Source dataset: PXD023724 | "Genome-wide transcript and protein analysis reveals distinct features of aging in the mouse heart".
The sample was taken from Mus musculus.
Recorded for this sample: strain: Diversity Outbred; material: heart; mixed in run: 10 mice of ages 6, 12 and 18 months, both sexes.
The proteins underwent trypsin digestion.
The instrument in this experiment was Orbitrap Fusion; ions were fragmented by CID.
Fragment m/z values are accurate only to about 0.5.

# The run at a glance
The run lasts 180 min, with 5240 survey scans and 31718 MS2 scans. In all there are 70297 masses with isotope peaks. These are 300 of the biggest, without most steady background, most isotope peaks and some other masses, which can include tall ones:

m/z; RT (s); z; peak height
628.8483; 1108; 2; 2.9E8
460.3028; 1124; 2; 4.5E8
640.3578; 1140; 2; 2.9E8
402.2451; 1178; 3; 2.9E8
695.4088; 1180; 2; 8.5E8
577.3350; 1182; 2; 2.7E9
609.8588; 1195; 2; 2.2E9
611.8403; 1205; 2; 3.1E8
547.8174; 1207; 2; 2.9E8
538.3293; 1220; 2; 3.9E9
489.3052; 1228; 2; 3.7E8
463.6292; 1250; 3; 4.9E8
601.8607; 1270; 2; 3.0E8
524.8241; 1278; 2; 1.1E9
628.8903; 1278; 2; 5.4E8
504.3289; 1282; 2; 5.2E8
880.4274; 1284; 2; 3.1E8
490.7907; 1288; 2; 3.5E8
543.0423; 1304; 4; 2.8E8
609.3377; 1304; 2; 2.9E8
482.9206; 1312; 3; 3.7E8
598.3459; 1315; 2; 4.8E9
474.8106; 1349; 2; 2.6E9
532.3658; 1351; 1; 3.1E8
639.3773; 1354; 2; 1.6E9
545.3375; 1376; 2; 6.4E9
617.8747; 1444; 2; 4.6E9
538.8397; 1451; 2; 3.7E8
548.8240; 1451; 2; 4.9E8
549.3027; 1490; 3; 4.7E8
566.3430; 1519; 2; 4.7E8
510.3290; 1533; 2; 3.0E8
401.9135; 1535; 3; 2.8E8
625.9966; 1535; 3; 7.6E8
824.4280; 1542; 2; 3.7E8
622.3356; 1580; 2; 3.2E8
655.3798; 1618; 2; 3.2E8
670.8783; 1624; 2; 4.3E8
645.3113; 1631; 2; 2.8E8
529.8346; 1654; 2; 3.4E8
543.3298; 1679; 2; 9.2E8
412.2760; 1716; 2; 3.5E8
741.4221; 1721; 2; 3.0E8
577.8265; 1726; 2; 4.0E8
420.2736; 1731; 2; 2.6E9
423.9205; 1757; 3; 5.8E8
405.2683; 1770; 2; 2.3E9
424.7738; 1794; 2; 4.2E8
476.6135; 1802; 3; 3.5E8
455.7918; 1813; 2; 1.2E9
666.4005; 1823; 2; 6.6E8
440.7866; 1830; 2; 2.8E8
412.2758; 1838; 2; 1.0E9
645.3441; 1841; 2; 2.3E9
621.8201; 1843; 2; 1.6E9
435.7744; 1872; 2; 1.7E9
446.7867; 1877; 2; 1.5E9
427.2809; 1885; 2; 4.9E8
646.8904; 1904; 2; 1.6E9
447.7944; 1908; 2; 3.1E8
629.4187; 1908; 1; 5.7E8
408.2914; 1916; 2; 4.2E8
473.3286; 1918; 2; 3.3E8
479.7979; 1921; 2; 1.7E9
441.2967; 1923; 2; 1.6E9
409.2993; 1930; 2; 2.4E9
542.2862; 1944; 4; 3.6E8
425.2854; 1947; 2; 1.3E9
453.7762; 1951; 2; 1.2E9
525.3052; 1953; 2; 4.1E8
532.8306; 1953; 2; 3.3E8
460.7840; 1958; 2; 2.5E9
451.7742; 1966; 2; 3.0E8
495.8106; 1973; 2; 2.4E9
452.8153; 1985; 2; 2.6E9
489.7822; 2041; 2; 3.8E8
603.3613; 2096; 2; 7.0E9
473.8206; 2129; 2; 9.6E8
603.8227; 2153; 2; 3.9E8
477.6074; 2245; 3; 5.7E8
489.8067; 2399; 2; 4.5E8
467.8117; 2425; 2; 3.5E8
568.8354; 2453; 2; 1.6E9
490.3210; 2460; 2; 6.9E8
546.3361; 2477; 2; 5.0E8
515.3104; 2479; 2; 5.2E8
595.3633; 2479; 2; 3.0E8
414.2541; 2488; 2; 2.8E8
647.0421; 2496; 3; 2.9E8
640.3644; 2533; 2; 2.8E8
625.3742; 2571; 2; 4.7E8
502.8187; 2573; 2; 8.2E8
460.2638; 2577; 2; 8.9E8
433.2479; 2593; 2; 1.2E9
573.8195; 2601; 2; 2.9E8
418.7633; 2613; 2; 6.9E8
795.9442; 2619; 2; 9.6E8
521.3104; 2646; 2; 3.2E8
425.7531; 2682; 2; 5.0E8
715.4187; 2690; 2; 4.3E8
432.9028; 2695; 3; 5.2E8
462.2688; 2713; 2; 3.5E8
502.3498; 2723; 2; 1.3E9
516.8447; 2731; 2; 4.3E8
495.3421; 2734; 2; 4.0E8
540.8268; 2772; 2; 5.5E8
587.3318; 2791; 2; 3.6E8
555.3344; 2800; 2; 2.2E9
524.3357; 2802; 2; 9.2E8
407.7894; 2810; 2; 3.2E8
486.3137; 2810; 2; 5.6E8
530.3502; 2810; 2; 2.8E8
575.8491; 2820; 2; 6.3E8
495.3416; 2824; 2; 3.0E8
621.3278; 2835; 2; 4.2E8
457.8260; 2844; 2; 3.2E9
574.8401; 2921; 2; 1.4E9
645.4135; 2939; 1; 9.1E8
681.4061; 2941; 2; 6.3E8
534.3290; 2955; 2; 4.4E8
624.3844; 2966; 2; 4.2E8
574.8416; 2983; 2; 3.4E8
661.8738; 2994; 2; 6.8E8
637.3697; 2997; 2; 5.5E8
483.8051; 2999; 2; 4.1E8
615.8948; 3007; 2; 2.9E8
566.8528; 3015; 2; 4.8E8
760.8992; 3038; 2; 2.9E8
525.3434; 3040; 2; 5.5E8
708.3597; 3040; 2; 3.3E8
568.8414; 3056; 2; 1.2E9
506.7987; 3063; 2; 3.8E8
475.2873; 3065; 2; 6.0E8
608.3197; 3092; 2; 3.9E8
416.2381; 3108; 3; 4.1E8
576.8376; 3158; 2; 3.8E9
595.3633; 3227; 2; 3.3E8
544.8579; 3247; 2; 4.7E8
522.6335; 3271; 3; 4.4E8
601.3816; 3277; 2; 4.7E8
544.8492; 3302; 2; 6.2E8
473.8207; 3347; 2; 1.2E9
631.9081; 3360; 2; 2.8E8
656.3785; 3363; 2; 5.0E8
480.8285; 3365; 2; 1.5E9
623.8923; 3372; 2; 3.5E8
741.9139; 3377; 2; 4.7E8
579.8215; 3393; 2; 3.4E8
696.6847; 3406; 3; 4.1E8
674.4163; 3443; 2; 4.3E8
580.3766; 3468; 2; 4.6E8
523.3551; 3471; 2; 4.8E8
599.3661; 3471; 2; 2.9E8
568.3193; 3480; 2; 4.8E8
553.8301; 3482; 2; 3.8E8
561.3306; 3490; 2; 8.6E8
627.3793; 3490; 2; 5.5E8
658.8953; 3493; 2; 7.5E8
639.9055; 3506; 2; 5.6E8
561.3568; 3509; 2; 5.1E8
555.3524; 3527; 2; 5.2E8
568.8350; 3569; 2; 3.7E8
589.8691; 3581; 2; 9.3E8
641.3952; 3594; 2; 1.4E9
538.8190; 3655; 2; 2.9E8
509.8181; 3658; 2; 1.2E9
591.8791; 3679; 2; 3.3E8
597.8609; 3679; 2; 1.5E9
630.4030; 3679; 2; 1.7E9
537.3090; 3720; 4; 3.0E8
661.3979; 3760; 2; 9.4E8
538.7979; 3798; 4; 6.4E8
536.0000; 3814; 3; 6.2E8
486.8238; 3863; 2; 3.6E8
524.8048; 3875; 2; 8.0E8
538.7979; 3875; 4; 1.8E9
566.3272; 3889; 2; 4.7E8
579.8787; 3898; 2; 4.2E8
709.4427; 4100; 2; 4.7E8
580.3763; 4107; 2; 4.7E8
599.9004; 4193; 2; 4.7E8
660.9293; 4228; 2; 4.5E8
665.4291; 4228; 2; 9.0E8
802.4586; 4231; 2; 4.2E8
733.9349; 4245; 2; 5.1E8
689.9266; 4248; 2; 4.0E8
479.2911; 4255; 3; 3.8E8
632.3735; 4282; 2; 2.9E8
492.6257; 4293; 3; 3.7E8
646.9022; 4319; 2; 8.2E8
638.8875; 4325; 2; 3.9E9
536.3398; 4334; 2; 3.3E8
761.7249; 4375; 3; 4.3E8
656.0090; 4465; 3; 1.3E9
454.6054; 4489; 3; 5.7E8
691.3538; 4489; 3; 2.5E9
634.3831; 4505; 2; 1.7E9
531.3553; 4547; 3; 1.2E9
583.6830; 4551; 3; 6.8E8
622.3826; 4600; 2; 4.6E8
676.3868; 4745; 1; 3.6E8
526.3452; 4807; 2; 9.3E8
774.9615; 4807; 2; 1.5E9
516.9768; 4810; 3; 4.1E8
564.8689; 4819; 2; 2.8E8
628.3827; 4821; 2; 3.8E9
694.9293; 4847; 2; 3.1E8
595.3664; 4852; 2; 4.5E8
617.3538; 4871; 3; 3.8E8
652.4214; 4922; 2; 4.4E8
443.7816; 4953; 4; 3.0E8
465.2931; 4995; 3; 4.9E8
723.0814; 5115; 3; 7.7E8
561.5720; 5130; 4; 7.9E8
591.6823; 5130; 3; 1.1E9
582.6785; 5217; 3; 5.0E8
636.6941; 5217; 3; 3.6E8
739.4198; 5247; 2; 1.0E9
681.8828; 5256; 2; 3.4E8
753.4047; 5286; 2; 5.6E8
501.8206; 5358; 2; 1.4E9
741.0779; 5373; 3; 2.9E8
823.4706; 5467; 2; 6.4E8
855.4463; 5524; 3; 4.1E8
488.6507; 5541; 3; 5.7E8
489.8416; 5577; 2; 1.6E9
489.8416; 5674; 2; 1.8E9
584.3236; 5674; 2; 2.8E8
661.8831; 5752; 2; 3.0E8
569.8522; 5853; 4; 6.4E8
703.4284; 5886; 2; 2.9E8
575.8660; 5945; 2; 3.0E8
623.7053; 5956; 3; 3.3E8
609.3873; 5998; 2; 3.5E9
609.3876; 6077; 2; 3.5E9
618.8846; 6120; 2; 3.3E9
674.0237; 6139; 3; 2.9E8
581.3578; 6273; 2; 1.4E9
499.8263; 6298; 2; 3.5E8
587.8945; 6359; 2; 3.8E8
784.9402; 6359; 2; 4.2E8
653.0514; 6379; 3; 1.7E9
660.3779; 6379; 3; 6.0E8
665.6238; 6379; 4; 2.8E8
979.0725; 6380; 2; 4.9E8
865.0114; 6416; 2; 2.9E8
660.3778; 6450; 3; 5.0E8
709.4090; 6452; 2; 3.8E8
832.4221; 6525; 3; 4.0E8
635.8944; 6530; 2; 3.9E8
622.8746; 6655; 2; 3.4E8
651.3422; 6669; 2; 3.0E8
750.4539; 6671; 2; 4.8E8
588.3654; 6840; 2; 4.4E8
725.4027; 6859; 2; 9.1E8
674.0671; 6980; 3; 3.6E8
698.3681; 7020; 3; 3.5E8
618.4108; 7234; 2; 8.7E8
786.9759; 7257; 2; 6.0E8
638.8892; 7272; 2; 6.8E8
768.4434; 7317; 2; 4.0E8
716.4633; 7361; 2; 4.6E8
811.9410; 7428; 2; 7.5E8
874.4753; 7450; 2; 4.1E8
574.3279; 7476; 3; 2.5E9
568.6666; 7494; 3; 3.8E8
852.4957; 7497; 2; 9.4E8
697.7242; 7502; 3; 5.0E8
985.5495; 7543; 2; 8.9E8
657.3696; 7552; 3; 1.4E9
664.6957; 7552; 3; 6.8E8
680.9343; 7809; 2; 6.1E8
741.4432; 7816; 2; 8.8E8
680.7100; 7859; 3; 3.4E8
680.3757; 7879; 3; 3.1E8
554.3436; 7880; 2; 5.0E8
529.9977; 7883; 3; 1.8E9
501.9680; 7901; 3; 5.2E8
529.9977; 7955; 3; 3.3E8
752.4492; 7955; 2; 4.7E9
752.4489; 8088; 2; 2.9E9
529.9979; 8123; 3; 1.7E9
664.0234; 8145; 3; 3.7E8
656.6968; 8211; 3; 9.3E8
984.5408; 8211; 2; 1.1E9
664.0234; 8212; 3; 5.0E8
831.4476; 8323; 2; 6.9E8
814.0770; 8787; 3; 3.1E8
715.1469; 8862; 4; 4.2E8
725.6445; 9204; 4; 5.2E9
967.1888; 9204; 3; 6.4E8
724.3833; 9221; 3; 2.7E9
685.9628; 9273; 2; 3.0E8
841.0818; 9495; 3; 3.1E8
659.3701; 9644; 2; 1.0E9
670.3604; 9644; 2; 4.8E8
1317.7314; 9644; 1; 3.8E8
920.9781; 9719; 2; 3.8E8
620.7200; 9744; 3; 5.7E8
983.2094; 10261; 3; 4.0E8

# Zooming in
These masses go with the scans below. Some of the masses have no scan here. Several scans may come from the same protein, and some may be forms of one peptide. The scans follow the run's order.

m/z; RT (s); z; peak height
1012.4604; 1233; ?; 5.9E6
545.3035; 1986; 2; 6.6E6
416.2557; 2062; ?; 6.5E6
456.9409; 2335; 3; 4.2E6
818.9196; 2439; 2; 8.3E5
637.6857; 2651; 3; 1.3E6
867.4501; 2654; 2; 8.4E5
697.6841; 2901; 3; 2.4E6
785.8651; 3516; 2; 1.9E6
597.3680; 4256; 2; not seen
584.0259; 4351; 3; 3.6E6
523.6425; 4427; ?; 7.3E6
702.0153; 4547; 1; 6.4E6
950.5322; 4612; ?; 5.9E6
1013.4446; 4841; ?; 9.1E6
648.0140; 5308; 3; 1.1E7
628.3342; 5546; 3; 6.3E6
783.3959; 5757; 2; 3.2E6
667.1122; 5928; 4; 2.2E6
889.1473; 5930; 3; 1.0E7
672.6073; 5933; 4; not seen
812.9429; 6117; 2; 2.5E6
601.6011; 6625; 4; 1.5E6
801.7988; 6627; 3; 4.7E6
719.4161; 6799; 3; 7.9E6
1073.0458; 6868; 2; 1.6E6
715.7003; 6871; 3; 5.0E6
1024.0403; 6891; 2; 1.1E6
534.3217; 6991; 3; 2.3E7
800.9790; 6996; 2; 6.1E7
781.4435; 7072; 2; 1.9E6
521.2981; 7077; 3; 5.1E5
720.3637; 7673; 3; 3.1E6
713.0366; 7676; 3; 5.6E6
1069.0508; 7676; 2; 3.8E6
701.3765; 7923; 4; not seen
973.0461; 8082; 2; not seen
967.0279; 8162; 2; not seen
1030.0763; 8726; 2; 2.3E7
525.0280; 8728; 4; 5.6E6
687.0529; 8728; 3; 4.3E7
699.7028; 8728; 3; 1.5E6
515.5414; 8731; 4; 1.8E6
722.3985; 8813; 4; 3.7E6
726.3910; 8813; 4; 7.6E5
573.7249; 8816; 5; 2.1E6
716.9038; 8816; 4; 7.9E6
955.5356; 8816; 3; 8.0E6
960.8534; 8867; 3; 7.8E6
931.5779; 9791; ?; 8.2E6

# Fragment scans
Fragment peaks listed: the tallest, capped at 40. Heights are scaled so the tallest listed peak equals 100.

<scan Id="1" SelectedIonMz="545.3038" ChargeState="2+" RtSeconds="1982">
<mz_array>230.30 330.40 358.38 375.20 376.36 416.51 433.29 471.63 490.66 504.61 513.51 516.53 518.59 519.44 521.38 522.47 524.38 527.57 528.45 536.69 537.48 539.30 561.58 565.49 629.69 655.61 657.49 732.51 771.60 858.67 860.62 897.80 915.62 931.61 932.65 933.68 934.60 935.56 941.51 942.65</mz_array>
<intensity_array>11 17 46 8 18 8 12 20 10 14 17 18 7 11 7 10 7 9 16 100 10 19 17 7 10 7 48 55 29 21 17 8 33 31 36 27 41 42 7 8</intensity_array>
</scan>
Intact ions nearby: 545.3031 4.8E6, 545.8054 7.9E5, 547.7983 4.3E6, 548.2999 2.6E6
Ranked matches:
1) (+229.16)-QWLNSGR, probability 0.90
From: Protein phosphatase 1 regulatory subunit 12B (Ppp1r12b, Q8BG95)
Matched peaks:
ion	m/z
a1	330.40
b1	358.38
y4	433.29
a2	516.53
y5-18	528.45
precursor-18^2+	536.69
b3	657.49
y6	732.51
b4	771.60
b5	858.67
b6	915.62

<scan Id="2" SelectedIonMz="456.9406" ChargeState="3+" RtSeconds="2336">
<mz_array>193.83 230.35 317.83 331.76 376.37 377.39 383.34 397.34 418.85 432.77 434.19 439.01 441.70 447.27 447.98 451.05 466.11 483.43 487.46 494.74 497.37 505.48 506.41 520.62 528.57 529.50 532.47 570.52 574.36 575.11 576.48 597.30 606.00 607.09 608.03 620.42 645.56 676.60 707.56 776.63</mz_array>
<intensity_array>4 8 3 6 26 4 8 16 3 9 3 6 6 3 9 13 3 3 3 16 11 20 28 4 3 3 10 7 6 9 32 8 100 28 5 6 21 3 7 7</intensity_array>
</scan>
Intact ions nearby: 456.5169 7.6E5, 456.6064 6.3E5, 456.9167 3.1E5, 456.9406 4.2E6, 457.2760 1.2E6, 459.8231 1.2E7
Ranked matches:
1) (+229.16)-FRLM(+15.99)AEK(+229.16), probability 0.99
From: Kelch-like protein 41 (Klhl41, A2AUC9)
Matched peaks:
ion	m/z
y1	376.37
b4^2+	397.34
y5^2+	418.85
b5^2+	432.77
precursor-18^3+	451.05
y2-18	487.46
y2 or a2	505.48
y3	576.48

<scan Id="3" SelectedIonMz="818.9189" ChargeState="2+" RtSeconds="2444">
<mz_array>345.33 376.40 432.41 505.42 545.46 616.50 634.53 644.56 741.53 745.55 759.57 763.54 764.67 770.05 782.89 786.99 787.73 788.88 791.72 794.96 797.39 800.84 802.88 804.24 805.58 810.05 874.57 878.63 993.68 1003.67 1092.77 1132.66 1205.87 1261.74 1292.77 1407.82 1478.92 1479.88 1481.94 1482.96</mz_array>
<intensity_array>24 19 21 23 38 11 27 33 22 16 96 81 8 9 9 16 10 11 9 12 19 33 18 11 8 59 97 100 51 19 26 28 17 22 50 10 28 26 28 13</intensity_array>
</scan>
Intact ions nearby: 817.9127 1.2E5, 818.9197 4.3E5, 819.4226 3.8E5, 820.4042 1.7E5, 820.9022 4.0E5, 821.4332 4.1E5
Ranked matches:
1) (+229.16)-DSLVDDEEEK(+229.16), probability 0.99
From: Thioredoxin-related transmembrane protein 4 (Tmx4, Q8C0L0)
Matched peaks:
ion	m/z
b1	345.33
y1	376.40
b2	432.41
y2	505.42
b3	545.46
a4 or y3-18	616.50
y3	634.53
b4	644.56
b5-18	741.53
y4-18	745.55
b5	759.57
y4	763.54
y4 iso1	764.67
precursor-18^2+	810.05
b6	874.57
y5	878.63
y6	993.68
b7	1003.67
y7	1092.77
b8	1132.66
y8	1205.87
b9	1261.74
y9	1292.77

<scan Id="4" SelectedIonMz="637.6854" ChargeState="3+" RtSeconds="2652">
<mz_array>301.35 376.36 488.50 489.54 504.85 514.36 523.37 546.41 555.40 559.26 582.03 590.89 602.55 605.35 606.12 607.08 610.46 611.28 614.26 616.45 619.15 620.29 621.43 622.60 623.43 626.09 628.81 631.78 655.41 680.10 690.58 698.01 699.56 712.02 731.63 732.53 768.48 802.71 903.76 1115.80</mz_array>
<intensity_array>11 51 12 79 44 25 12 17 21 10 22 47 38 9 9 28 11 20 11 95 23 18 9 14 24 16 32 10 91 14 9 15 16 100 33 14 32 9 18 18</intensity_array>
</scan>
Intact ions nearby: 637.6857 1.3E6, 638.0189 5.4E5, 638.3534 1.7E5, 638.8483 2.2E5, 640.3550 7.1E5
Ranked matches:
1) (+229.16)-M(+15.99)HQGPPDTAEIIK(+229.16), probability 0.95
From: Alpha-ketoglutarate dehydrogenase component 4 (Kgd4, Q9CQX8)
Matched peaks:
ion	m/z
y1	376.36
y2	489.54
b7^2+	504.85
b2	514.36
b8-18^2+	546.41
b8^2+	555.40
b9-18^2+	582.03
b9^2+	590.89
y3	602.55
y9^2+	607.08
precursor-18^3+	631.78
b10^2+	655.41
y11-18^2+	690.58
b4 or y11^2+	699.56
b11^2+	712.02
y4	731.63
y4 iso1	732.53
y5	802.71
y6	903.76
y8	1115.80

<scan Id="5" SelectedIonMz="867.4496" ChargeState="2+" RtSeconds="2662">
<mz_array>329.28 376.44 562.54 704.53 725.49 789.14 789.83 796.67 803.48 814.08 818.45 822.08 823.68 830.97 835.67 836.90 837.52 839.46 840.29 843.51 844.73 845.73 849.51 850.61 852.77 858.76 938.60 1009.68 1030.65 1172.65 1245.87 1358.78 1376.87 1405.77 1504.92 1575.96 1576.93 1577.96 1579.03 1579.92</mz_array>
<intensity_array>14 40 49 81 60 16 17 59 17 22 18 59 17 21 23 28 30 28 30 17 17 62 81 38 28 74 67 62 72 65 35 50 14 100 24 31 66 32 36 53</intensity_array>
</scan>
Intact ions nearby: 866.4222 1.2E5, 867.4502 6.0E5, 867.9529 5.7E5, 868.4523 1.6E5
Ranked matches:
1) (+229.16)-VC(+57.02)SQYAAYGK(+229.16)E, probability 0.99
From: Vitamin D-binding protein (Gc, P21614)
Matched peaks:
ion	m/z
b1	329.28
y3	562.54
b4	704.53
y4	725.49
y5	796.67
b5-18	849.51
b5-18 iso1	850.61
precursor-18^2+	858.76
b6	938.60
b7	1009.68
y7	1030.65
b8	1172.65
y9	1245.87
y10	1405.77

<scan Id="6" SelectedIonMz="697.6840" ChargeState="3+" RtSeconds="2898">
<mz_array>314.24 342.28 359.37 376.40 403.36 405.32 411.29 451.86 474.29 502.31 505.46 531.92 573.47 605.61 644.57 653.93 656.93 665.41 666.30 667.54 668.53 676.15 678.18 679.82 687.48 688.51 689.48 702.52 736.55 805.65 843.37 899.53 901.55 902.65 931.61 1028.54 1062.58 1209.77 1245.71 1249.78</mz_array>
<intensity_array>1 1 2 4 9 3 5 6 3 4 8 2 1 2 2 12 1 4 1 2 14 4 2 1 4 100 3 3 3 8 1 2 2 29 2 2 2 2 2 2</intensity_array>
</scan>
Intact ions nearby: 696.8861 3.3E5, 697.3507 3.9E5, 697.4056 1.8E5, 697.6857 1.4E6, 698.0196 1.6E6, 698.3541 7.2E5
Ranked matches:
1) (+229.16)-GGGTADPPFC(+57.02)PHYEK(+229.16), probability 0.99
From: Ephrin-B3 (Efnb3, O35393)
Matched peaks:
ion	m/z
y1	376.40
y4^2+	403.36
y5^2+	451.86
b4	502.31
y2	505.46
b5	573.47
y7^2+	605.61
y8^2+	653.93
y3	668.53
b6	688.51
b6 iso1	689.48
y9^2+	702.52
y4	805.65
y5	902.65
y6	1062.58
y7	1209.77

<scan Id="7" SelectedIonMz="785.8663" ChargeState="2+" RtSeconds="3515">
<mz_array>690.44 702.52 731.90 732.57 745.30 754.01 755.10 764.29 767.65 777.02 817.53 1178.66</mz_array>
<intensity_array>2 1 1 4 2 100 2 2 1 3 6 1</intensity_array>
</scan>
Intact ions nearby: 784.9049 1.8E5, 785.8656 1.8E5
Ranked matches:
1) (+229.16)-C(+57.02)QALDMTEM(+15.99)AR, probability 0.80
2) (+229.16)-C(+57.02)QALDM(+15.99)TEMAR, probability 0.10
The site of the modification is ambiguous.
From: Kininogen-1 (Kng1, O08677)
Matched peaks (top candidate):
ion	m/z
b4	702.52
y6	754.01
y6 iso1	755.10
precursor-18^2+	777.02
b5	817.53
b8	1178.66

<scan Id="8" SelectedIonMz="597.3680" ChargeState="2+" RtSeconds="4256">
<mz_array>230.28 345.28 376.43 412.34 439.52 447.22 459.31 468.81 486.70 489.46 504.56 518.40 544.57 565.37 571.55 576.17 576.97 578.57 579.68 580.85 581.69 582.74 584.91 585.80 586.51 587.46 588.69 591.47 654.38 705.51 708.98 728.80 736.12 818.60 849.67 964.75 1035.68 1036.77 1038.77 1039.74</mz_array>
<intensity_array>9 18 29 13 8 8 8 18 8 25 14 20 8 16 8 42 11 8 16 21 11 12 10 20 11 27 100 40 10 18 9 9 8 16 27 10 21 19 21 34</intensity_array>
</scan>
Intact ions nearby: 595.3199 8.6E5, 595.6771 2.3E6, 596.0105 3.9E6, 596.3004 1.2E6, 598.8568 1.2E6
Ranked matches:
1) (+229.16)-DGGFVLK(+229.16), probability 0.95
From: Obscurin-like protein 1 (Obsl1, D3YYU8)
Matched peaks:
ion	m/z
b1	345.28
y1	376.43
b3	459.31
y2	489.46
y3-17	571.55
precursor-18^2+	588.69
b5	705.51
b6	818.60
y6	849.67

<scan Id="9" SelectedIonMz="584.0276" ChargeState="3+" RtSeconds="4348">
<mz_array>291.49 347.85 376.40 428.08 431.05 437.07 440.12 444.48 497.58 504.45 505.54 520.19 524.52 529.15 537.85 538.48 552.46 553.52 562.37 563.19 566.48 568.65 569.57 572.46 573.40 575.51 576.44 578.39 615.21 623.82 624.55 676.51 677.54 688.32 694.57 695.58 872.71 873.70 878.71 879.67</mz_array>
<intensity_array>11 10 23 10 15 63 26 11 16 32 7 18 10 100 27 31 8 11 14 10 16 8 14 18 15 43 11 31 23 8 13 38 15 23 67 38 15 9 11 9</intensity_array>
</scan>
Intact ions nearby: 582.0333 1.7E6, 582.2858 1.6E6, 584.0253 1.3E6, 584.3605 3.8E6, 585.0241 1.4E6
Ranked matches:
1) (+229.16)-TIHLPSPVTAQK(+229.16), probability 0.99
From: Elongation factor 2 (Eef2, P58252)
Matched peaks:
ion	m/z
b3^2+	291.49
b4^2+	347.85
y1	376.40
y6^2+	437.07
b6^2+	440.12
b2	444.48
y2	504.45
y2 iso1	505.54
y8^2+	529.15
b8^2+	537.85
a3	553.52
y3	575.51
y3 iso1	576.44
precursor-18^3+	578.39
b10-18^2+	615.21
b10^2+	623.82
y4	676.51
y4 iso1	677.54
b11^2+	688.32
b4	694.57
b4 iso1	695.58
y6	872.71
y6 iso1	873.70
b6	878.71

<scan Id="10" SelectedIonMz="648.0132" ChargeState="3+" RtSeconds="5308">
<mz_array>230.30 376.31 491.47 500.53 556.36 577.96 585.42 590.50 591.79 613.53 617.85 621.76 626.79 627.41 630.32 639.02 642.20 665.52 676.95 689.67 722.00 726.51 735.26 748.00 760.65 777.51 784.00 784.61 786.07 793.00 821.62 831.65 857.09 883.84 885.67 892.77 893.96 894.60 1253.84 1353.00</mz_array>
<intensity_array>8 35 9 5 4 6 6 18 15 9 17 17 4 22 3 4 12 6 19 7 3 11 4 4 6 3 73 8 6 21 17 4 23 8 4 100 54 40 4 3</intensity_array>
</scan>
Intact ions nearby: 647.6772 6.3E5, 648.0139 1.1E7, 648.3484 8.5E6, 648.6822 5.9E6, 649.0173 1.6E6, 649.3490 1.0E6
Ranked matches: no confident match

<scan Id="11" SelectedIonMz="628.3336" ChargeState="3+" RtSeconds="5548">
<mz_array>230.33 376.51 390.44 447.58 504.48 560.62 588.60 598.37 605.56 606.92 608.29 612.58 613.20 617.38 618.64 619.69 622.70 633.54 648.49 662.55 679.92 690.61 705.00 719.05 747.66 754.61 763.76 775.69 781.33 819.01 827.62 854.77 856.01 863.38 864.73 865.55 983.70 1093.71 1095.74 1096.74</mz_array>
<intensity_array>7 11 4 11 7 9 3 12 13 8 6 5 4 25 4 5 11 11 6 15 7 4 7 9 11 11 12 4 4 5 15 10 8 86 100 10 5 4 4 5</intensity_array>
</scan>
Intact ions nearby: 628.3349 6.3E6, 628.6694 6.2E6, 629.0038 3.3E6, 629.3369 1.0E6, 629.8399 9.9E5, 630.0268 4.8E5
Ranked matches: none found

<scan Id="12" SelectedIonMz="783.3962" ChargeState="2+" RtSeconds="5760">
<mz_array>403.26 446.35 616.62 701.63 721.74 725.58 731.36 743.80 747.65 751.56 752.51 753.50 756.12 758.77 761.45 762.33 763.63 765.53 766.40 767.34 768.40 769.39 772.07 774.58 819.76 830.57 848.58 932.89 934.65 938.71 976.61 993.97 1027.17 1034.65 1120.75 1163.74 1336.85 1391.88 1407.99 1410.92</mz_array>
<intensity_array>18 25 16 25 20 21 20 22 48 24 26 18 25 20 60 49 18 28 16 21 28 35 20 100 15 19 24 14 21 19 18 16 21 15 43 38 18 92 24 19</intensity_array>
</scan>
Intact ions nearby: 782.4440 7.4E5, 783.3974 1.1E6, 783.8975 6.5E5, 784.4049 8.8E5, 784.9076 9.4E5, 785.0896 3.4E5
Ranked matches:
1) (+229.16)-SEGLMTWELDR, probability 0.99
From: GPI-anchor transamidase component PIGS (Pigs, Q6PD26)
Matched peaks:
ion	m/z
y3	403.26
b2	446.35
b4 or y10-18^2+	616.62
b5	747.65
precursor-18^2+	774.58
b6-18	830.57
b6	848.58
b7	1034.65
y9	1120.75
b8	1163.74
b10	1391.88

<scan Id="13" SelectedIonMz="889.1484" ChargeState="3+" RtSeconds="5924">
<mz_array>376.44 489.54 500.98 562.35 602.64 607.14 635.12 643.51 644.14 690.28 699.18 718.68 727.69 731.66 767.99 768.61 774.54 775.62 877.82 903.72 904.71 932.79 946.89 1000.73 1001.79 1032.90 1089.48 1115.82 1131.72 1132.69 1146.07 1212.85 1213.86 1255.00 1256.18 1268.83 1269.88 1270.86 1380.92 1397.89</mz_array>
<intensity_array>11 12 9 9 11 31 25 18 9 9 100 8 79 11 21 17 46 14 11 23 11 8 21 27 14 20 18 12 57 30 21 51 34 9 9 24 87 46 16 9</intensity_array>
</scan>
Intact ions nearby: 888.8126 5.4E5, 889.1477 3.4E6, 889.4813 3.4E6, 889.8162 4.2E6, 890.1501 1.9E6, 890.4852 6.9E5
Against scan 4, this peptide measures about 754.39 Da heavier. Recurring here: scan 4's y1, y2, y3, y4, y6, y8 and y9^2+. Shifted by that mass, divided by the ion's charge: scan 4's b2 to 1268.83 (b10 here), b8^2+ to 932.79 (b16^2+ here), b10^2+ to 1032.90 (b18^2+ here), b11^2+ to 1089.48 (b19^2+ here).
Ranked matches:
1) (+229.16)-GSTSPDLLMHQGPPDTAEIIK(+229.16), probability 0.99
From: Alpha-ketoglutarate dehydrogenase component 4 (Kgd4, Q9CQX8)
Matched peaks:
ion	m/z
y1	376.44
y2	489.54
b8^2+ or y7-18^2+	500.98
b4	562.35
y3	602.64
y9^2+	607.14
b10^2+	635.12
b11^2+	699.18
b12-18^2+	718.68
b12^2+	727.69
y4	731.66
y12^2+	767.99
b6	774.54
b6 iso1	775.62
y6	903.72
y6 iso1	904.71
b16^2+	932.79
y15^2+	946.89
b8	1000.73
b8 iso1	1001.79
b18^2+	1032.90
b19^2+	1089.48
y8	1115.82
b9	1131.72
b9 iso1	1132.69
b20^2+	1146.07
y9	1212.85
y9 iso1	1213.86
b10	1268.83
y10	1269.88
y10 iso1	1270.86
y11-17	1380.92
y11	1397.89

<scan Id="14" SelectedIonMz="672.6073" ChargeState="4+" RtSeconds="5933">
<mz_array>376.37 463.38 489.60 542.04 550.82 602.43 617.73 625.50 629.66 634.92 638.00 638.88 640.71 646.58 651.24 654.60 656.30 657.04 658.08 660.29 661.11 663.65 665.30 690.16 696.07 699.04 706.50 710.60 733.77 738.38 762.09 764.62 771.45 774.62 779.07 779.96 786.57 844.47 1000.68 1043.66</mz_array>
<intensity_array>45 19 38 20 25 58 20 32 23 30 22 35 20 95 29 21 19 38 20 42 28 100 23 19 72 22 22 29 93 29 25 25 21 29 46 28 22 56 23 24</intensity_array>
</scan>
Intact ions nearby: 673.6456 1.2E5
Relative to scan 13, the neutral mass is about 21.98 Da heavier. The peaks in common include scan 13's b6, b8, b10^2+, b11^2+, y1, y2 and y3. Shifted by that mass, divided by the ion's charge: scan 13's b18^2+ to 1043.66, y12^2+ to 779.07.
Ranked matches:
1) (+229.16)-GSTSPDLLMHQGPPDTAEIIK(+229.16) with a sodium ion in place of a proton (+21.982 Da) (unlocalised), probability 0.90
From: Alpha-ketoglutarate dehydrogenase component 4 (Kgd4, Q9CQX8)
Matched peaks:
ion	m/z
y1	376.37
y6^2+	463.38
y2	489.60
y3	602.43
b10^2+	634.92
y15^3+	638.88
y10^2+	646.58
b11-18^2+	690.16
b11^2+	699.04
y11^2+	710.60
b6	774.62
y12^2+	779.07
y13^2+	844.47
b8	1000.68
b18^2+	1043.66

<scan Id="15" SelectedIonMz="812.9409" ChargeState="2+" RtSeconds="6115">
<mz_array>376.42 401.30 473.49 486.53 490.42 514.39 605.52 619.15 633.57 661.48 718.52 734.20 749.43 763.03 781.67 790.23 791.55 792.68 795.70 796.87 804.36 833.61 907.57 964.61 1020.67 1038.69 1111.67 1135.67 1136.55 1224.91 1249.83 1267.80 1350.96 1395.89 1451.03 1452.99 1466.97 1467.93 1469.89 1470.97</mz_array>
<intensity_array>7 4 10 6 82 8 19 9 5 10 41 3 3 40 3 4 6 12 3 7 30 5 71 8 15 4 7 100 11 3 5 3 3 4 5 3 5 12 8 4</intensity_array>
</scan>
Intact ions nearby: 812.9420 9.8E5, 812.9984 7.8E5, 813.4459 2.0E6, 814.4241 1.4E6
Ranked matches:
1) (+229.16)-GNLFMDIN(+0.98)NK(+229.16), probability 0.99
From: Kininogen-1 (Kng1, O08677)
Matched peaks:
ion	m/z
y1	376.42
b2	401.30
y2-17	473.49
a3	486.53
y2	490.42
b3	514.39
y3	605.52
a4	633.57
b4	661.48
y4	718.52
b5	792.68
precursor-18^2+	804.36
y5	833.61
b6	907.57
y6	964.61
b7	1020.67
y7	1111.67
b8	1135.67
b8 iso1	1136.55
b9	1249.83

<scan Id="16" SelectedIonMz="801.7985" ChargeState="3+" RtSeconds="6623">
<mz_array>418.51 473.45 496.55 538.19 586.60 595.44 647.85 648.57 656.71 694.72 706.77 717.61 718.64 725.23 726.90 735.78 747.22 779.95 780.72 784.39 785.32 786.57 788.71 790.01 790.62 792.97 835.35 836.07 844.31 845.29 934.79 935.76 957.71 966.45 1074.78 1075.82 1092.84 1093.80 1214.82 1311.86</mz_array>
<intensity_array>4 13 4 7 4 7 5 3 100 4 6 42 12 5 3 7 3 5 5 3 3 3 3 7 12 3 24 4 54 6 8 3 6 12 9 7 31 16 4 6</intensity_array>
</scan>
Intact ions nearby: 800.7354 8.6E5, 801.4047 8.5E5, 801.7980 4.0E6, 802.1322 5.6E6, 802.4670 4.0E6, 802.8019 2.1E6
Ranked matches:
1) (+229.16)-LHIIEVGTPPTGNQPFPK(+229.16), probability 0.99
From: Clathrin heavy chain 1 (Cltc, Q68FD5)
Matched peaks:
ion	m/z
b5^2+	418.51
y2	473.45
b7^2+	496.55
b9-18^2+	586.60
b9^2+	595.44
y10^2+	656.71
b11^2+	694.72
y4	717.61
y4 iso1	718.64
y12^2+	735.78
b14-18^2+	835.35
b14^2+	844.31
b6	934.79
b6 iso1	935.76
b16^2+	966.45
b8-18	1074.78
b8-18 iso1	1075.82
b8	1092.84
b8 iso1	1093.80
y9	1214.82
y10	1311.86

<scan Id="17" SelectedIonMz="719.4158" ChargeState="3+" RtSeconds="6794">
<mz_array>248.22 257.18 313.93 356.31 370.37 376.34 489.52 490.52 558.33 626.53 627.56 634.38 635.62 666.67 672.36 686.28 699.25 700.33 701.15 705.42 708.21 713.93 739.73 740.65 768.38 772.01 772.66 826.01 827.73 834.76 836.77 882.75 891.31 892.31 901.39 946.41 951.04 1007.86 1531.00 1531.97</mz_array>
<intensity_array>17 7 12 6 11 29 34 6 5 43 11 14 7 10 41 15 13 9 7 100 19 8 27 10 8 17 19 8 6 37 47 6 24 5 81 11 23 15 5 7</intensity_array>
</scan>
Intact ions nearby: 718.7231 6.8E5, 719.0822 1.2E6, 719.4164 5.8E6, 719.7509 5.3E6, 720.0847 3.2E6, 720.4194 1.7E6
Ranked matches: no reliable match

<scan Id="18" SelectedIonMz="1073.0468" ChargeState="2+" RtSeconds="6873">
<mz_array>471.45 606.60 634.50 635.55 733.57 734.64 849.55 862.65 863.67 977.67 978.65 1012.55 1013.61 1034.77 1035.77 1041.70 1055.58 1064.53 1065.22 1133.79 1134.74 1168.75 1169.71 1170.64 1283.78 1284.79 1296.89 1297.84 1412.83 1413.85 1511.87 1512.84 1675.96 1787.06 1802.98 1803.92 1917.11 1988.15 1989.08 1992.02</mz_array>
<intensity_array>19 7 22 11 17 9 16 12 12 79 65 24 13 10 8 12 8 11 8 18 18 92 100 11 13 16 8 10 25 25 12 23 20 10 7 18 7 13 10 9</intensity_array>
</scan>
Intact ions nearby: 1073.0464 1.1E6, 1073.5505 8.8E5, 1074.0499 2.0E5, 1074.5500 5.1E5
Ranked matches:
1) (+229.16)-LQYVEDGVYSMQVASAR, probability 0.99
From: Cytoskeleton-associated protein 4 (Ckap4, Q8BMK4)
Matched peaks:
ion	m/z
b2	471.45
a3	606.60
b3	634.50
b3 iso1	635.55
b4	733.57
b4 iso1	734.64
y8	849.55
b5	862.65
b6	977.67
y9	1012.55
y9 iso1	1013.61
b7	1034.77
b7 iso1	1035.77
precursor-18^2+	1064.53
b8	1133.79
y11	1168.75
y12	1283.78
b9	1296.89
y13	1412.83
y13 iso1	1413.85
y14	1511.87
y16	1802.98

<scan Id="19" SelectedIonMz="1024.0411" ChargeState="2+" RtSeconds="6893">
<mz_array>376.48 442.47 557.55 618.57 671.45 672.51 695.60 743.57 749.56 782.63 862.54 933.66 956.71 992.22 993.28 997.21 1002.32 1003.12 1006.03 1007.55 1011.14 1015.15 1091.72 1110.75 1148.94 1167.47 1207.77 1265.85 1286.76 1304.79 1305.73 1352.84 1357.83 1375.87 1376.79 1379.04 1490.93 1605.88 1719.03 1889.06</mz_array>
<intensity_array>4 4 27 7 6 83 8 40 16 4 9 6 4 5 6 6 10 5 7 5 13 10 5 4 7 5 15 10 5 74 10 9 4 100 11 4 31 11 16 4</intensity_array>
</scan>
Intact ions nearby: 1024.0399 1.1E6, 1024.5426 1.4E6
Ranked matches:
1) (+229.16)-VLDDAPPGTQEYIMLR, probability 0.99
From: Isoform 3 of Fibroblast growth factor 13 (Fgf13, P70377-3) (or a close relative)
Matched peaks:
ion	m/z
b2	442.47
b3	557.55
b4	672.51
y5	695.60
b5	743.57
precursor-18^2+	1015.15
y9	1110.75
y10	1207.77
y11-18	1286.76
y11	1304.79
y11 iso1	1305.73
b11	1352.84
y12-18	1357.83
y12	1375.87
y12 iso1	1376.79
y13	1490.93
y14	1605.88
y15	1719.03

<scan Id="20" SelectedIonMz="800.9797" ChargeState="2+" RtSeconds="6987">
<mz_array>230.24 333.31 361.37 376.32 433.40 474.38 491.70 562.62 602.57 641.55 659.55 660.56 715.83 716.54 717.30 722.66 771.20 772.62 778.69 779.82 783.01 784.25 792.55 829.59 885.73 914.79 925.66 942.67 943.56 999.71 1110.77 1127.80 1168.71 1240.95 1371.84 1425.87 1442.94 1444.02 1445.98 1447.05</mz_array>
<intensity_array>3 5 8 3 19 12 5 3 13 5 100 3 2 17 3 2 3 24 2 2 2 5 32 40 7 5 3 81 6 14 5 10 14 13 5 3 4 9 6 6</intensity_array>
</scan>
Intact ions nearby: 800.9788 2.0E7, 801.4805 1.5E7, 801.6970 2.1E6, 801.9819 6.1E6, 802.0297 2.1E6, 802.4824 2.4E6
Ranked matches:
1) (+229.16)-MLQNLLPEGK(+229.16), probability 0.99
From: Carboxylesterase 1C (Ces1c, P23953)
Matched peaks:
ion	m/z
a1	333.31
b1	361.37
y1	376.32
y2	433.40
b2	474.38
y3	562.62
b3	602.57
y4-18	641.55
y4	659.55
y4 iso1	660.56
b4	716.54
y5	772.62
b5	829.59
y6	885.73
a6	914.79
b6-17	925.66
b6	942.67
b6 iso1	943.56
y7	999.71
y8-17	1110.77
y8	1127.80
b8	1168.71
y9	1240.95

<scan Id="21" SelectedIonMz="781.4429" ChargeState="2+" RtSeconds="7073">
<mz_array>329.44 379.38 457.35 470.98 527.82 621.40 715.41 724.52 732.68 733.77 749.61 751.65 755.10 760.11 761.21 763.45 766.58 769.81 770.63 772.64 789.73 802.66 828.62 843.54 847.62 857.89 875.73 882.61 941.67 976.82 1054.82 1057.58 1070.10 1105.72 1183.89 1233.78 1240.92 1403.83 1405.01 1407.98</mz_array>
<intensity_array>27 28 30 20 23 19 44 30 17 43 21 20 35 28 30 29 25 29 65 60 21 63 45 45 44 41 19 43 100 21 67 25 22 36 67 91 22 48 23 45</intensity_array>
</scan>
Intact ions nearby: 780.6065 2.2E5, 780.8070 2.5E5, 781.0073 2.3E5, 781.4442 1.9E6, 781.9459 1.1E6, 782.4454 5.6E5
Ranked matches:
1) (+229.16)-VQEELLIEGFR, probability 0.99
From: Guanylate-binding protein 3 (Gbp3, Q61107)
Matched peaks:
ion	m/z
b1	329.44
y3	379.38
b2	457.35
y5	621.40
b4	715.41
precursor-18^2+	772.64
b5	828.62
y7	847.62
b6	941.67
y8	976.82
b7	1054.82
y9	1105.72
b8	1183.89
y10	1233.78
b9	1240.92

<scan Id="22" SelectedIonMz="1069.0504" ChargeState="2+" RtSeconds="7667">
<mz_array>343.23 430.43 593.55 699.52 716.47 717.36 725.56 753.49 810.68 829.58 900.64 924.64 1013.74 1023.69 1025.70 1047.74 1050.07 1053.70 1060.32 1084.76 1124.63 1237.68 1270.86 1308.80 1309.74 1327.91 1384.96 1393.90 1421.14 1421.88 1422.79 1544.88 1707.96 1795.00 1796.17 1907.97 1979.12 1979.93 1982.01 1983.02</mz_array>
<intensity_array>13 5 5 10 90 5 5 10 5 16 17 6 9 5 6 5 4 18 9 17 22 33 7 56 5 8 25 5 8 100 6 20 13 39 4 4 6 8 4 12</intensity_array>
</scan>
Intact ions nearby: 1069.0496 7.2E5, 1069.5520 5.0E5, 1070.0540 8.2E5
Ranked matches:
1) (+229.16)-LSYC(+57.02)GGGEALAIPFEPAR, probability 0.99
From: UPF0598 protein C8orf82 homolog (Q8VE95)
Matched peaks:
ion	m/z
y3	343.23
b2	430.43
b3	593.55
y6-17	699.52
y6	716.47
y6 iso1	717.36
a4	725.56
b4	753.49
b5	810.68
y7	829.58
y8	900.64
b7	924.64
y9	1013.74
a8	1025.70
b8	1053.70
precursor-18^2+	1060.32
y10	1084.76
b9	1124.63
b10	1237.68
y12	1270.86
b11	1308.80
y13	1327.91
y14	1384.96
a12	1393.90
b12	1421.88
b12 iso1	1422.79
y15	1544.88
y16	1707.96
y17	1795.00
y17 iso1	1796.17

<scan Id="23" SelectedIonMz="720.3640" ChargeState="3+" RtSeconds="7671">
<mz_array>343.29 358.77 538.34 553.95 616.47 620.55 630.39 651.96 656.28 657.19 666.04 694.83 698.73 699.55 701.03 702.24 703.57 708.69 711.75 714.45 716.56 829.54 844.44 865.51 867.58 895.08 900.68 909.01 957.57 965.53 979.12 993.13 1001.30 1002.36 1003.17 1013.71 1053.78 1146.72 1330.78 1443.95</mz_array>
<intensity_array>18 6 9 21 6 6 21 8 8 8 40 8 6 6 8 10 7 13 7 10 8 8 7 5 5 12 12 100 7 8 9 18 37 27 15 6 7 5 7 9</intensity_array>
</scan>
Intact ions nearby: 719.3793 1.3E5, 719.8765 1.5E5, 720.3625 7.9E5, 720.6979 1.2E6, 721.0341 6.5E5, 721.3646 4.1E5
Ranked matches: no confident match

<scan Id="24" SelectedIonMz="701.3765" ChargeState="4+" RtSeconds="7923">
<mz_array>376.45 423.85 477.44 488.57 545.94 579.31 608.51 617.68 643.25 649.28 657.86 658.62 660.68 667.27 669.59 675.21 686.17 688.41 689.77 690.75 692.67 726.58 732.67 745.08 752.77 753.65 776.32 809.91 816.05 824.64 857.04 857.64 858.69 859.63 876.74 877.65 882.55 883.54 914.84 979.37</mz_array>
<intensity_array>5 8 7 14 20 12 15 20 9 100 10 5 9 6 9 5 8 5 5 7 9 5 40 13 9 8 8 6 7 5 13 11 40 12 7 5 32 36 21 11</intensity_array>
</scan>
Ranked matches: none found

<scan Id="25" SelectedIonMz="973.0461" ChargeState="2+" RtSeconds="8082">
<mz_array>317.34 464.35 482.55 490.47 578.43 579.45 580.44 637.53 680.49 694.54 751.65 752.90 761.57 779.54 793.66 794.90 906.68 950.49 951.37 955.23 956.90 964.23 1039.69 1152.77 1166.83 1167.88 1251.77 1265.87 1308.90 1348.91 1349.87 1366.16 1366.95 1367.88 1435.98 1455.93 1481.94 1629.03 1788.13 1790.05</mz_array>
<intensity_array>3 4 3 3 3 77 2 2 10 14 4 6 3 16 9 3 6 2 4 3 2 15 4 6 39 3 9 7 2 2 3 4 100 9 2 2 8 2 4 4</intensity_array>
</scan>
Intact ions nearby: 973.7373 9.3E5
Ranked matches:
1) (+229.16)-SFN(+0.98)TVPYIVGFNK(+229.16), probability 0.90
From: Carboxylesterase 1C (Ces1c, P23953)
Matched peaks:
ion	m/z
b1	317.34
b2	464.35
y2	490.47
b3	579.45
b3 iso1	580.44
y3	637.53
b4	680.49
y4	694.54
a5	751.65
b5-18	761.57
b5	779.54
y5	793.66
y6	906.68
precursor-18^2+	964.23
b7	1039.69
b8	1152.77
y8	1166.83
y8 iso1	1167.88
b9	1251.77
y9	1265.87
b10	1308.90
y10-18	1348.91
y10-17	1349.87
y10	1366.95
y10 iso1	1367.88
b11	1455.93
y11	1481.94
y12	1629.03

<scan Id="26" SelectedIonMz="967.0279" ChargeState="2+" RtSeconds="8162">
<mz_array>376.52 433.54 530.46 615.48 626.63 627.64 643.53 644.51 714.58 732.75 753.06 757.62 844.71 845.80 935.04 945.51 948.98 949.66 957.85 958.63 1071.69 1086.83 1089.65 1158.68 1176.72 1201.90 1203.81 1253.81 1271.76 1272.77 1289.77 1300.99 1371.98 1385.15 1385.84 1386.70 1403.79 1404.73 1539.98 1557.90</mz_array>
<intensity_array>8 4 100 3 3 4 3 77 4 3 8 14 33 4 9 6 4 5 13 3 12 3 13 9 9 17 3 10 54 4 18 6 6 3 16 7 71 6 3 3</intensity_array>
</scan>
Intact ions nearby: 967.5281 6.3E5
Ranked matches:
1) TVFDVAVDELSLNPGK(+229.16), probability 0.99
From: Hexokinase-2 (Hk2, O08528)
Matched peaks:
ion	m/z
y1	376.52
y2	433.54
y3	530.46
b6-18	615.48
y4-18	626.63
y4-17	627.64
y4	644.51
b7-18	714.58
b7	732.75
y5	757.62
y6	844.71
y6 iso1	845.80
y7	957.85
b10-18	1071.69
y8	1086.83
b10	1089.65
b11-18	1158.68
b11	1176.72
y9	1201.90
b12-18	1271.76
b12-18 iso1	1272.77
b12	1289.77
y10	1300.99
y11	1371.98
b13-18	1385.84
b13	1403.79
b13 iso1	1404.73
b15-18	1539.98
b15	1557.90

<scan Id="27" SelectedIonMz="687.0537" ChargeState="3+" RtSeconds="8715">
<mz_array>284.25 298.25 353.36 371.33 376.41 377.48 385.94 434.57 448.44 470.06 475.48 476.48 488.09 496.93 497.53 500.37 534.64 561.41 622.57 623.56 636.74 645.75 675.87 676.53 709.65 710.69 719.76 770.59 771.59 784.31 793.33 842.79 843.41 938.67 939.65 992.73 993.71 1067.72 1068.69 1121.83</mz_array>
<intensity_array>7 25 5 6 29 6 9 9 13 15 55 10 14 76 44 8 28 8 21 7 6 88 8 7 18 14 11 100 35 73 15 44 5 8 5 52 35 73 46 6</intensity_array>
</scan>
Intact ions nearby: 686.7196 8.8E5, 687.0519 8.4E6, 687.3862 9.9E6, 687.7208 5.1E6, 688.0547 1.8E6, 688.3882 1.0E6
Ranked matches:
1) (+229.16)-FAPPQPAEPWSFVK(+229.16), probability 0.99
From: Carboxylesterase 1C (Ces1c, P23953) (or a close relative)
Matched peaks:
ion	m/z
y1	376.41
b5^2+	385.94
b6^2+	434.57
b2	448.44
b7^2+	470.06
y2	475.48
y2 iso1	476.48
y6^2+	496.93
b8^2+	534.64
y7^2+	561.41
y3	622.57
y3 iso1	623.56
y9^2+	645.75
b10^2+	675.87
y4 or y10^2+	709.65
b11^2+	719.76
b5	770.59
b5 iso1	771.59
b12-18^2+	784.31
b12^2+	793.33
b13^2+	842.79
b7	938.67
b7 iso1	939.65
y6	992.73
y6 iso1	993.71
b8	1067.72
b8 iso1	1068.69
y7	1121.83

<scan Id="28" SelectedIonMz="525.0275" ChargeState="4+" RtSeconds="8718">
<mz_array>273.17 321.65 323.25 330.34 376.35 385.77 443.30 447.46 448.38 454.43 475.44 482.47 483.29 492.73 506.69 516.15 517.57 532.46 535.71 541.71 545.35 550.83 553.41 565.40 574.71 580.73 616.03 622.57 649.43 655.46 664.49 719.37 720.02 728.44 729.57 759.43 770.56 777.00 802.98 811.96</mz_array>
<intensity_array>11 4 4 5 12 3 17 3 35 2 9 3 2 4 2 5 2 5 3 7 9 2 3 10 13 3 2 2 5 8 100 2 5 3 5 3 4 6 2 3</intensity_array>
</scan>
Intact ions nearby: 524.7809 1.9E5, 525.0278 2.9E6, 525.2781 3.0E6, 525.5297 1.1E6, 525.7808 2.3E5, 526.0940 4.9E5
Compared with scan 27, the neutral mass is about 37.94 Da heavier. Recurring here: that scan's b2, b5, y1, y2 and y3. Shifted by that mass, divided by the ion's charge: that scan's b8^2+ to 553.41, b12^2+ to 811.96, y9^2+ to 664.49.
Ranked matches:
1) (+229.16)-FAPPQPAEPWSFVK(+229.16) with a calcium ion in place of two protons (+37.947 Da); the site is not settled, probability 0.90
From: Carboxylesterase 1C (Ces1c, P23953) (or a close relative)
Matched peaks:
ion	m/z
b3^2+	273.17
y1	376.35
b2	448.38
y2	475.44
b3	545.35
b8^2+	553.41
y3	622.57
y9^2+	664.49
y10^2+	728.44
b5	770.56
y11^2+	777.00
b12^2+	811.96

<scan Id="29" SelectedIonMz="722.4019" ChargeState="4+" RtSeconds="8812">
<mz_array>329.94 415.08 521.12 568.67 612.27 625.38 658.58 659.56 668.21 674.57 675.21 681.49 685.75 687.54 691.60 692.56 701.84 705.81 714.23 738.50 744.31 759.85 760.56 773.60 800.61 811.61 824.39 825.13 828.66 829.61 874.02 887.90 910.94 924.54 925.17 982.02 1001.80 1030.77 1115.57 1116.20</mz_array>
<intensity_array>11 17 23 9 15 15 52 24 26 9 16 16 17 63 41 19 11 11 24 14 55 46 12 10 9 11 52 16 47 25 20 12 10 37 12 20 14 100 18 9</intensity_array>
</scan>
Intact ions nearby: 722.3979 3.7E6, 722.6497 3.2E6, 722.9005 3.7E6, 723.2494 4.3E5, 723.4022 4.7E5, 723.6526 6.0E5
Ranked matches:
1) (+229.16)-YALNHPDTVEGLVLINIDPNAK(+229.16) with a sodium ion in place of a proton (+21.982 Da) (unlocalised), probability 0.30
From: Protein NDRG2 (Ndrg2, Q9QYG0), if the peptide is right
Matched peaks:
ion	m/z
y4^2+	329.94
b5^2+	415.08
b7^2+	521.12
y8^2+	568.67
y4	658.58
y4 iso1	659.56
b4-17 or y10^2+	674.57
b10^2+	685.75
b4	691.60
b4 iso1	692.56
b11^2+	714.23
y12^2+	759.85
a5	800.61
y13^2+	824.39
b5	828.66
b5 iso1	829.61
y16^2+	982.02
b18^2+	1115.57

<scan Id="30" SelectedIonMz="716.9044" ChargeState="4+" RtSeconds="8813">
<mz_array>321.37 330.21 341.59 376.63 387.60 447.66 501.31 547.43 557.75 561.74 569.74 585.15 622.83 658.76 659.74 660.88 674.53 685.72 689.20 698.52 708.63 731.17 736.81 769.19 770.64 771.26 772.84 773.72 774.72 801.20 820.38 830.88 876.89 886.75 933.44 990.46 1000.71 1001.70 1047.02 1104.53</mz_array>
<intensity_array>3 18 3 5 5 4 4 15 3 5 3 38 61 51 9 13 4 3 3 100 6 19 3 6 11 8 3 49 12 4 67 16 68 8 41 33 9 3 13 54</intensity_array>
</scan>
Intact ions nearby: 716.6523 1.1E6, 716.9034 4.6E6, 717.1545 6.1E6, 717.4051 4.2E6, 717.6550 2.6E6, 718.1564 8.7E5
Ranked matches:
1) (+229.16)-YALNHPDTVEGLVLINIDPNAK(+229.16), probability 0.99
From: Protein NDRG2 (Ndrg2, Q9QYG0)
Matched peaks:
ion	m/z
y1	376.63
y5^2+	387.60
y2	447.66
y8^2+	557.75
y3	561.74
y4	658.76
y4 iso1	659.74
b4-17	674.53
b10^2+	685.72
b12^2+	770.64
y5	773.72
y5 iso1	774.72
b13^2+	820.38
b14^2+	876.89
y6	886.75
b15^2+	933.44
b16^2+	990.46
y7	1000.71
y7 iso1	1001.70
b17^2+	1047.02
b18^2+	1104.53

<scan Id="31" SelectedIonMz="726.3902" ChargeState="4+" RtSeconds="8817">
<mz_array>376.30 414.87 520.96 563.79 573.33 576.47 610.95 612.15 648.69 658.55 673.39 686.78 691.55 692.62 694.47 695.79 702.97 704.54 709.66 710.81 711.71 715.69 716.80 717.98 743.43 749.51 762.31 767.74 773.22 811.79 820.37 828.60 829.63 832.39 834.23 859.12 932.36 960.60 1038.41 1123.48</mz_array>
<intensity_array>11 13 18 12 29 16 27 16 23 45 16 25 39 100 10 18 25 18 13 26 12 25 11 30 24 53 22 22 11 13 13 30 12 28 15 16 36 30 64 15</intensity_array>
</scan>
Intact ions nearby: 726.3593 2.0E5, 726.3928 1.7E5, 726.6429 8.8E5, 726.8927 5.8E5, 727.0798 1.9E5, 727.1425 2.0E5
Compared with scan 30, this peptide measures about 37.94 Da heavier. The peaks in common include that scan's b13^2+, y1 and y4. Moved by the same mass, divided by the ion's charge: that scan's b18^2+ to 1123.48, y8^2+ to 576.47.
Ranked matches:
1) (+229.16)-YALNHPDTVEGLVLINIDPNAK(+229.16) + a calcium ion in place of two protons (+37.947 Da) (site open), probability 0.90
From: Protein NDRG2 (Ndrg2, Q9QYG0)
Matched peaks:
ion	m/z
y1	376.30
b5^2+	414.87
b7^2+	520.96
y8^2+	576.47
y4	658.55
b4	691.55
y12^2+	767.74
b13^2+	820.37
b5	828.60
b5 iso1	829.63
y13^2+	832.39
y15^2+	932.36
y17^2+ or y7	1038.41
b18^2+	1123.48

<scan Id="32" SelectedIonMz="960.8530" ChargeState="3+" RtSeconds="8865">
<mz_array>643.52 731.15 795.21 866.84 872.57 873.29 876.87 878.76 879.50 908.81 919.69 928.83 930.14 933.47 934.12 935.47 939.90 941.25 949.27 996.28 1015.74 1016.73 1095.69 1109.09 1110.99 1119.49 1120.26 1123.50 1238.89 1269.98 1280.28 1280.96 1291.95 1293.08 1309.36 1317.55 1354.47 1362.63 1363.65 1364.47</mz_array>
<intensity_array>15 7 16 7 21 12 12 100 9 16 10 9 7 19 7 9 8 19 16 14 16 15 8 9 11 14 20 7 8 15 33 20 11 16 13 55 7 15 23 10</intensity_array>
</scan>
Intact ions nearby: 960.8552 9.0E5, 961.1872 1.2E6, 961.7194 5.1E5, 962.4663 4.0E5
Ranked matches: none found

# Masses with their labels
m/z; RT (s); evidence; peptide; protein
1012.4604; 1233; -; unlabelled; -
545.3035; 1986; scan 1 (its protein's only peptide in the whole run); (+229.16)-QWLNSGR; Ppp1r12b (rests on one peptide)
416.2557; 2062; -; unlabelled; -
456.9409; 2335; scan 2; (+229.16)-FRLM(+15.99)AEK(+229.16); Klhl41
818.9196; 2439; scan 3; (+229.16)-DSLVDDEEEK(+229.16); Tmx4
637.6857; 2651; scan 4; (+229.16)-M(+15.99)HQGPPDTAEIIK(+229.16); Kgd4
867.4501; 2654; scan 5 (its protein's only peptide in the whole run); (+229.16)-VC(+57.02)SQYAAYGK(+229.16)E; Gc (rests on one peptide)
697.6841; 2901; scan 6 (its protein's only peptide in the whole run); (+229.16)-GGGTADPPFC(+57.02)PHYEK(+229.16); Efnb3 (rests on one peptide)
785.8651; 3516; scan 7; (+229.16)-C(+57.02)QALDMTEM(+15.99)AR (site uncertain); Kng1
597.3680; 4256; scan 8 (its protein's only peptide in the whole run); (+229.16)-DGGFVLK(+229.16); Obsl1 (rests on one peptide)
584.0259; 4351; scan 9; (+229.16)-TIHLPSPVTAQK(+229.16); Eef2
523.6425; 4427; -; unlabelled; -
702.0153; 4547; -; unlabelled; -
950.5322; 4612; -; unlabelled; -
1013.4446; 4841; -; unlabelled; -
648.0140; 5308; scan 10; unlabelled; -
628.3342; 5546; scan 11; unlabelled; -
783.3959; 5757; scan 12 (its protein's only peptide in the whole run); (+229.16)-SEGLMTWELDR; Pigs (rests on one peptide)
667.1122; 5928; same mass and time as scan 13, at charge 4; (+229.16)-GSTSPDLLMHQGPPDTAEIIK(+229.16); Kgd4
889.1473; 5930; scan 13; (+229.16)-GSTSPDLLMHQGPPDTAEIIK(+229.16); Kgd4
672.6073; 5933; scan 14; (+229.16)-GSTSPDLLMHQGPPDTAEIIK(+229.16), carrying a sodium ion in place of a proton (+21.982 Da) at an undetermined site; Kgd4
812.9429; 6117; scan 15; (+229.16)-GNLFMDIN(+0.98)NK(+229.16); Kng1
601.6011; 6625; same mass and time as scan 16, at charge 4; (+229.16)-LHIIEVGTPPTGNQPFPK(+229.16); Cltc
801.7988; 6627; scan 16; (+229.16)-LHIIEVGTPPTGNQPFPK(+229.16); Cltc
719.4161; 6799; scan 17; unlabelled; -
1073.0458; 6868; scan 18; (+229.16)-LQYVEDGVYSMQVASAR; Ckap4
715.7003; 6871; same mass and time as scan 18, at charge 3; (+229.16)-LQYVEDGVYSMQVASAR; Ckap4
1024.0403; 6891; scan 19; (+229.16)-VLDDAPPGTQEYIMLR; Fgf13 (or a close relative)
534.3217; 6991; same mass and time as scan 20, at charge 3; (+229.16)-MLQNLLPEGK(+229.16); Ces1c
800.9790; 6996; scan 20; (+229.16)-MLQNLLPEGK(+229.16); Ces1c
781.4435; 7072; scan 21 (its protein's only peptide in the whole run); (+229.16)-VQEELLIEGFR; Gbp3 (rests on one peptide)
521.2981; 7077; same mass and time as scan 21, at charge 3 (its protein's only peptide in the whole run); (+229.16)-VQEELLIEGFR; Gbp3 (rests on one peptide)
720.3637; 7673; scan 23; unlabelled; -
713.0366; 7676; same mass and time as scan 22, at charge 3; (+229.16)-LSYC(+57.02)GGGEALAIPFEPAR; UPF0598 protein C8orf82 homolog (Q8VE95)
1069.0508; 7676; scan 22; (+229.16)-LSYC(+57.02)GGGEALAIPFEPAR; UPF0598 protein C8orf82 homolog (Q8VE95)
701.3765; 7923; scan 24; unlabelled; -
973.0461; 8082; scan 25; (+229.16)-SFN(+0.98)TVPYIVGFNK(+229.16); Ces1c
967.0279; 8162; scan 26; TVFDVAVDELSLNPGK(+229.16); Hk2
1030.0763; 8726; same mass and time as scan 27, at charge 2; (+229.16)-FAPPQPAEPWSFVK(+229.16); Ces1c (or a close relative)
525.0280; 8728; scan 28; (+229.16)-FAPPQPAEPWSFVK(+229.16) + a calcium ion in place of two protons (+37.947 Da) (site open); Ces1c (or a close relative)
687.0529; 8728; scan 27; (+229.16)-FAPPQPAEPWSFVK(+229.16); Ces1c (or a close relative)
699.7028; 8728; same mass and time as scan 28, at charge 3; (+229.16)-FAPPQPAEPWSFVK(+229.16) with a calcium ion in place of two protons (+37.947 Da); the site is not settled; Ces1c (or a close relative)
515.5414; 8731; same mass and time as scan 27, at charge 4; (+229.16)-FAPPQPAEPWSFVK(+229.16); Ces1c (or a close relative)
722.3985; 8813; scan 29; (+229.16)-YALNHPDTVEGLVLINIDPNAK(+229.16) with a sodium ion in place of a proton (+21.982 Da) (unlocalised) (only a guess); Ndrg2, if the peptide is right
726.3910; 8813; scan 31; (+229.16)-YALNHPDTVEGLVLINIDPNAK(+229.16), carrying a calcium ion in place of two protons (+37.947 Da) at an undetermined site; Ndrg2
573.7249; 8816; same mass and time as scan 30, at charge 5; (+229.16)-YALNHPDTVEGLVLINIDPNAK(+229.16); Ndrg2
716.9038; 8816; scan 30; (+229.16)-YALNHPDTVEGLVLINIDPNAK(+229.16); Ndrg2
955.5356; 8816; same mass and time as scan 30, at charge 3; (+229.16)-YALNHPDTVEGLVLINIDPNAK(+229.16); Ndrg2
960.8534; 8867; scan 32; unlabelled; -
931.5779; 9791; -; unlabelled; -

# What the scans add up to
- Scans 4, 13 and 14: 2 peptides of Alpha-ketoglutarate dehydrogenase component 4 (Kgd4, Q9CQX8). These scans cover residues 57-77 of its 102 residues.
- Scans 7 and 15: 2 peptides of Kininogen-1 (Kng1, O08677). These scans cover residues 230-239 and 369-379 of its 661 residues.
- Scans 20, 25, 27 and 28: 3 peptides of Carboxylesterase 1C (Ces1c, P23953). These scans cover residues 65-78, 328-340 and 350-359 of its 554 residues. 1 of the peptides could also come from a close relative.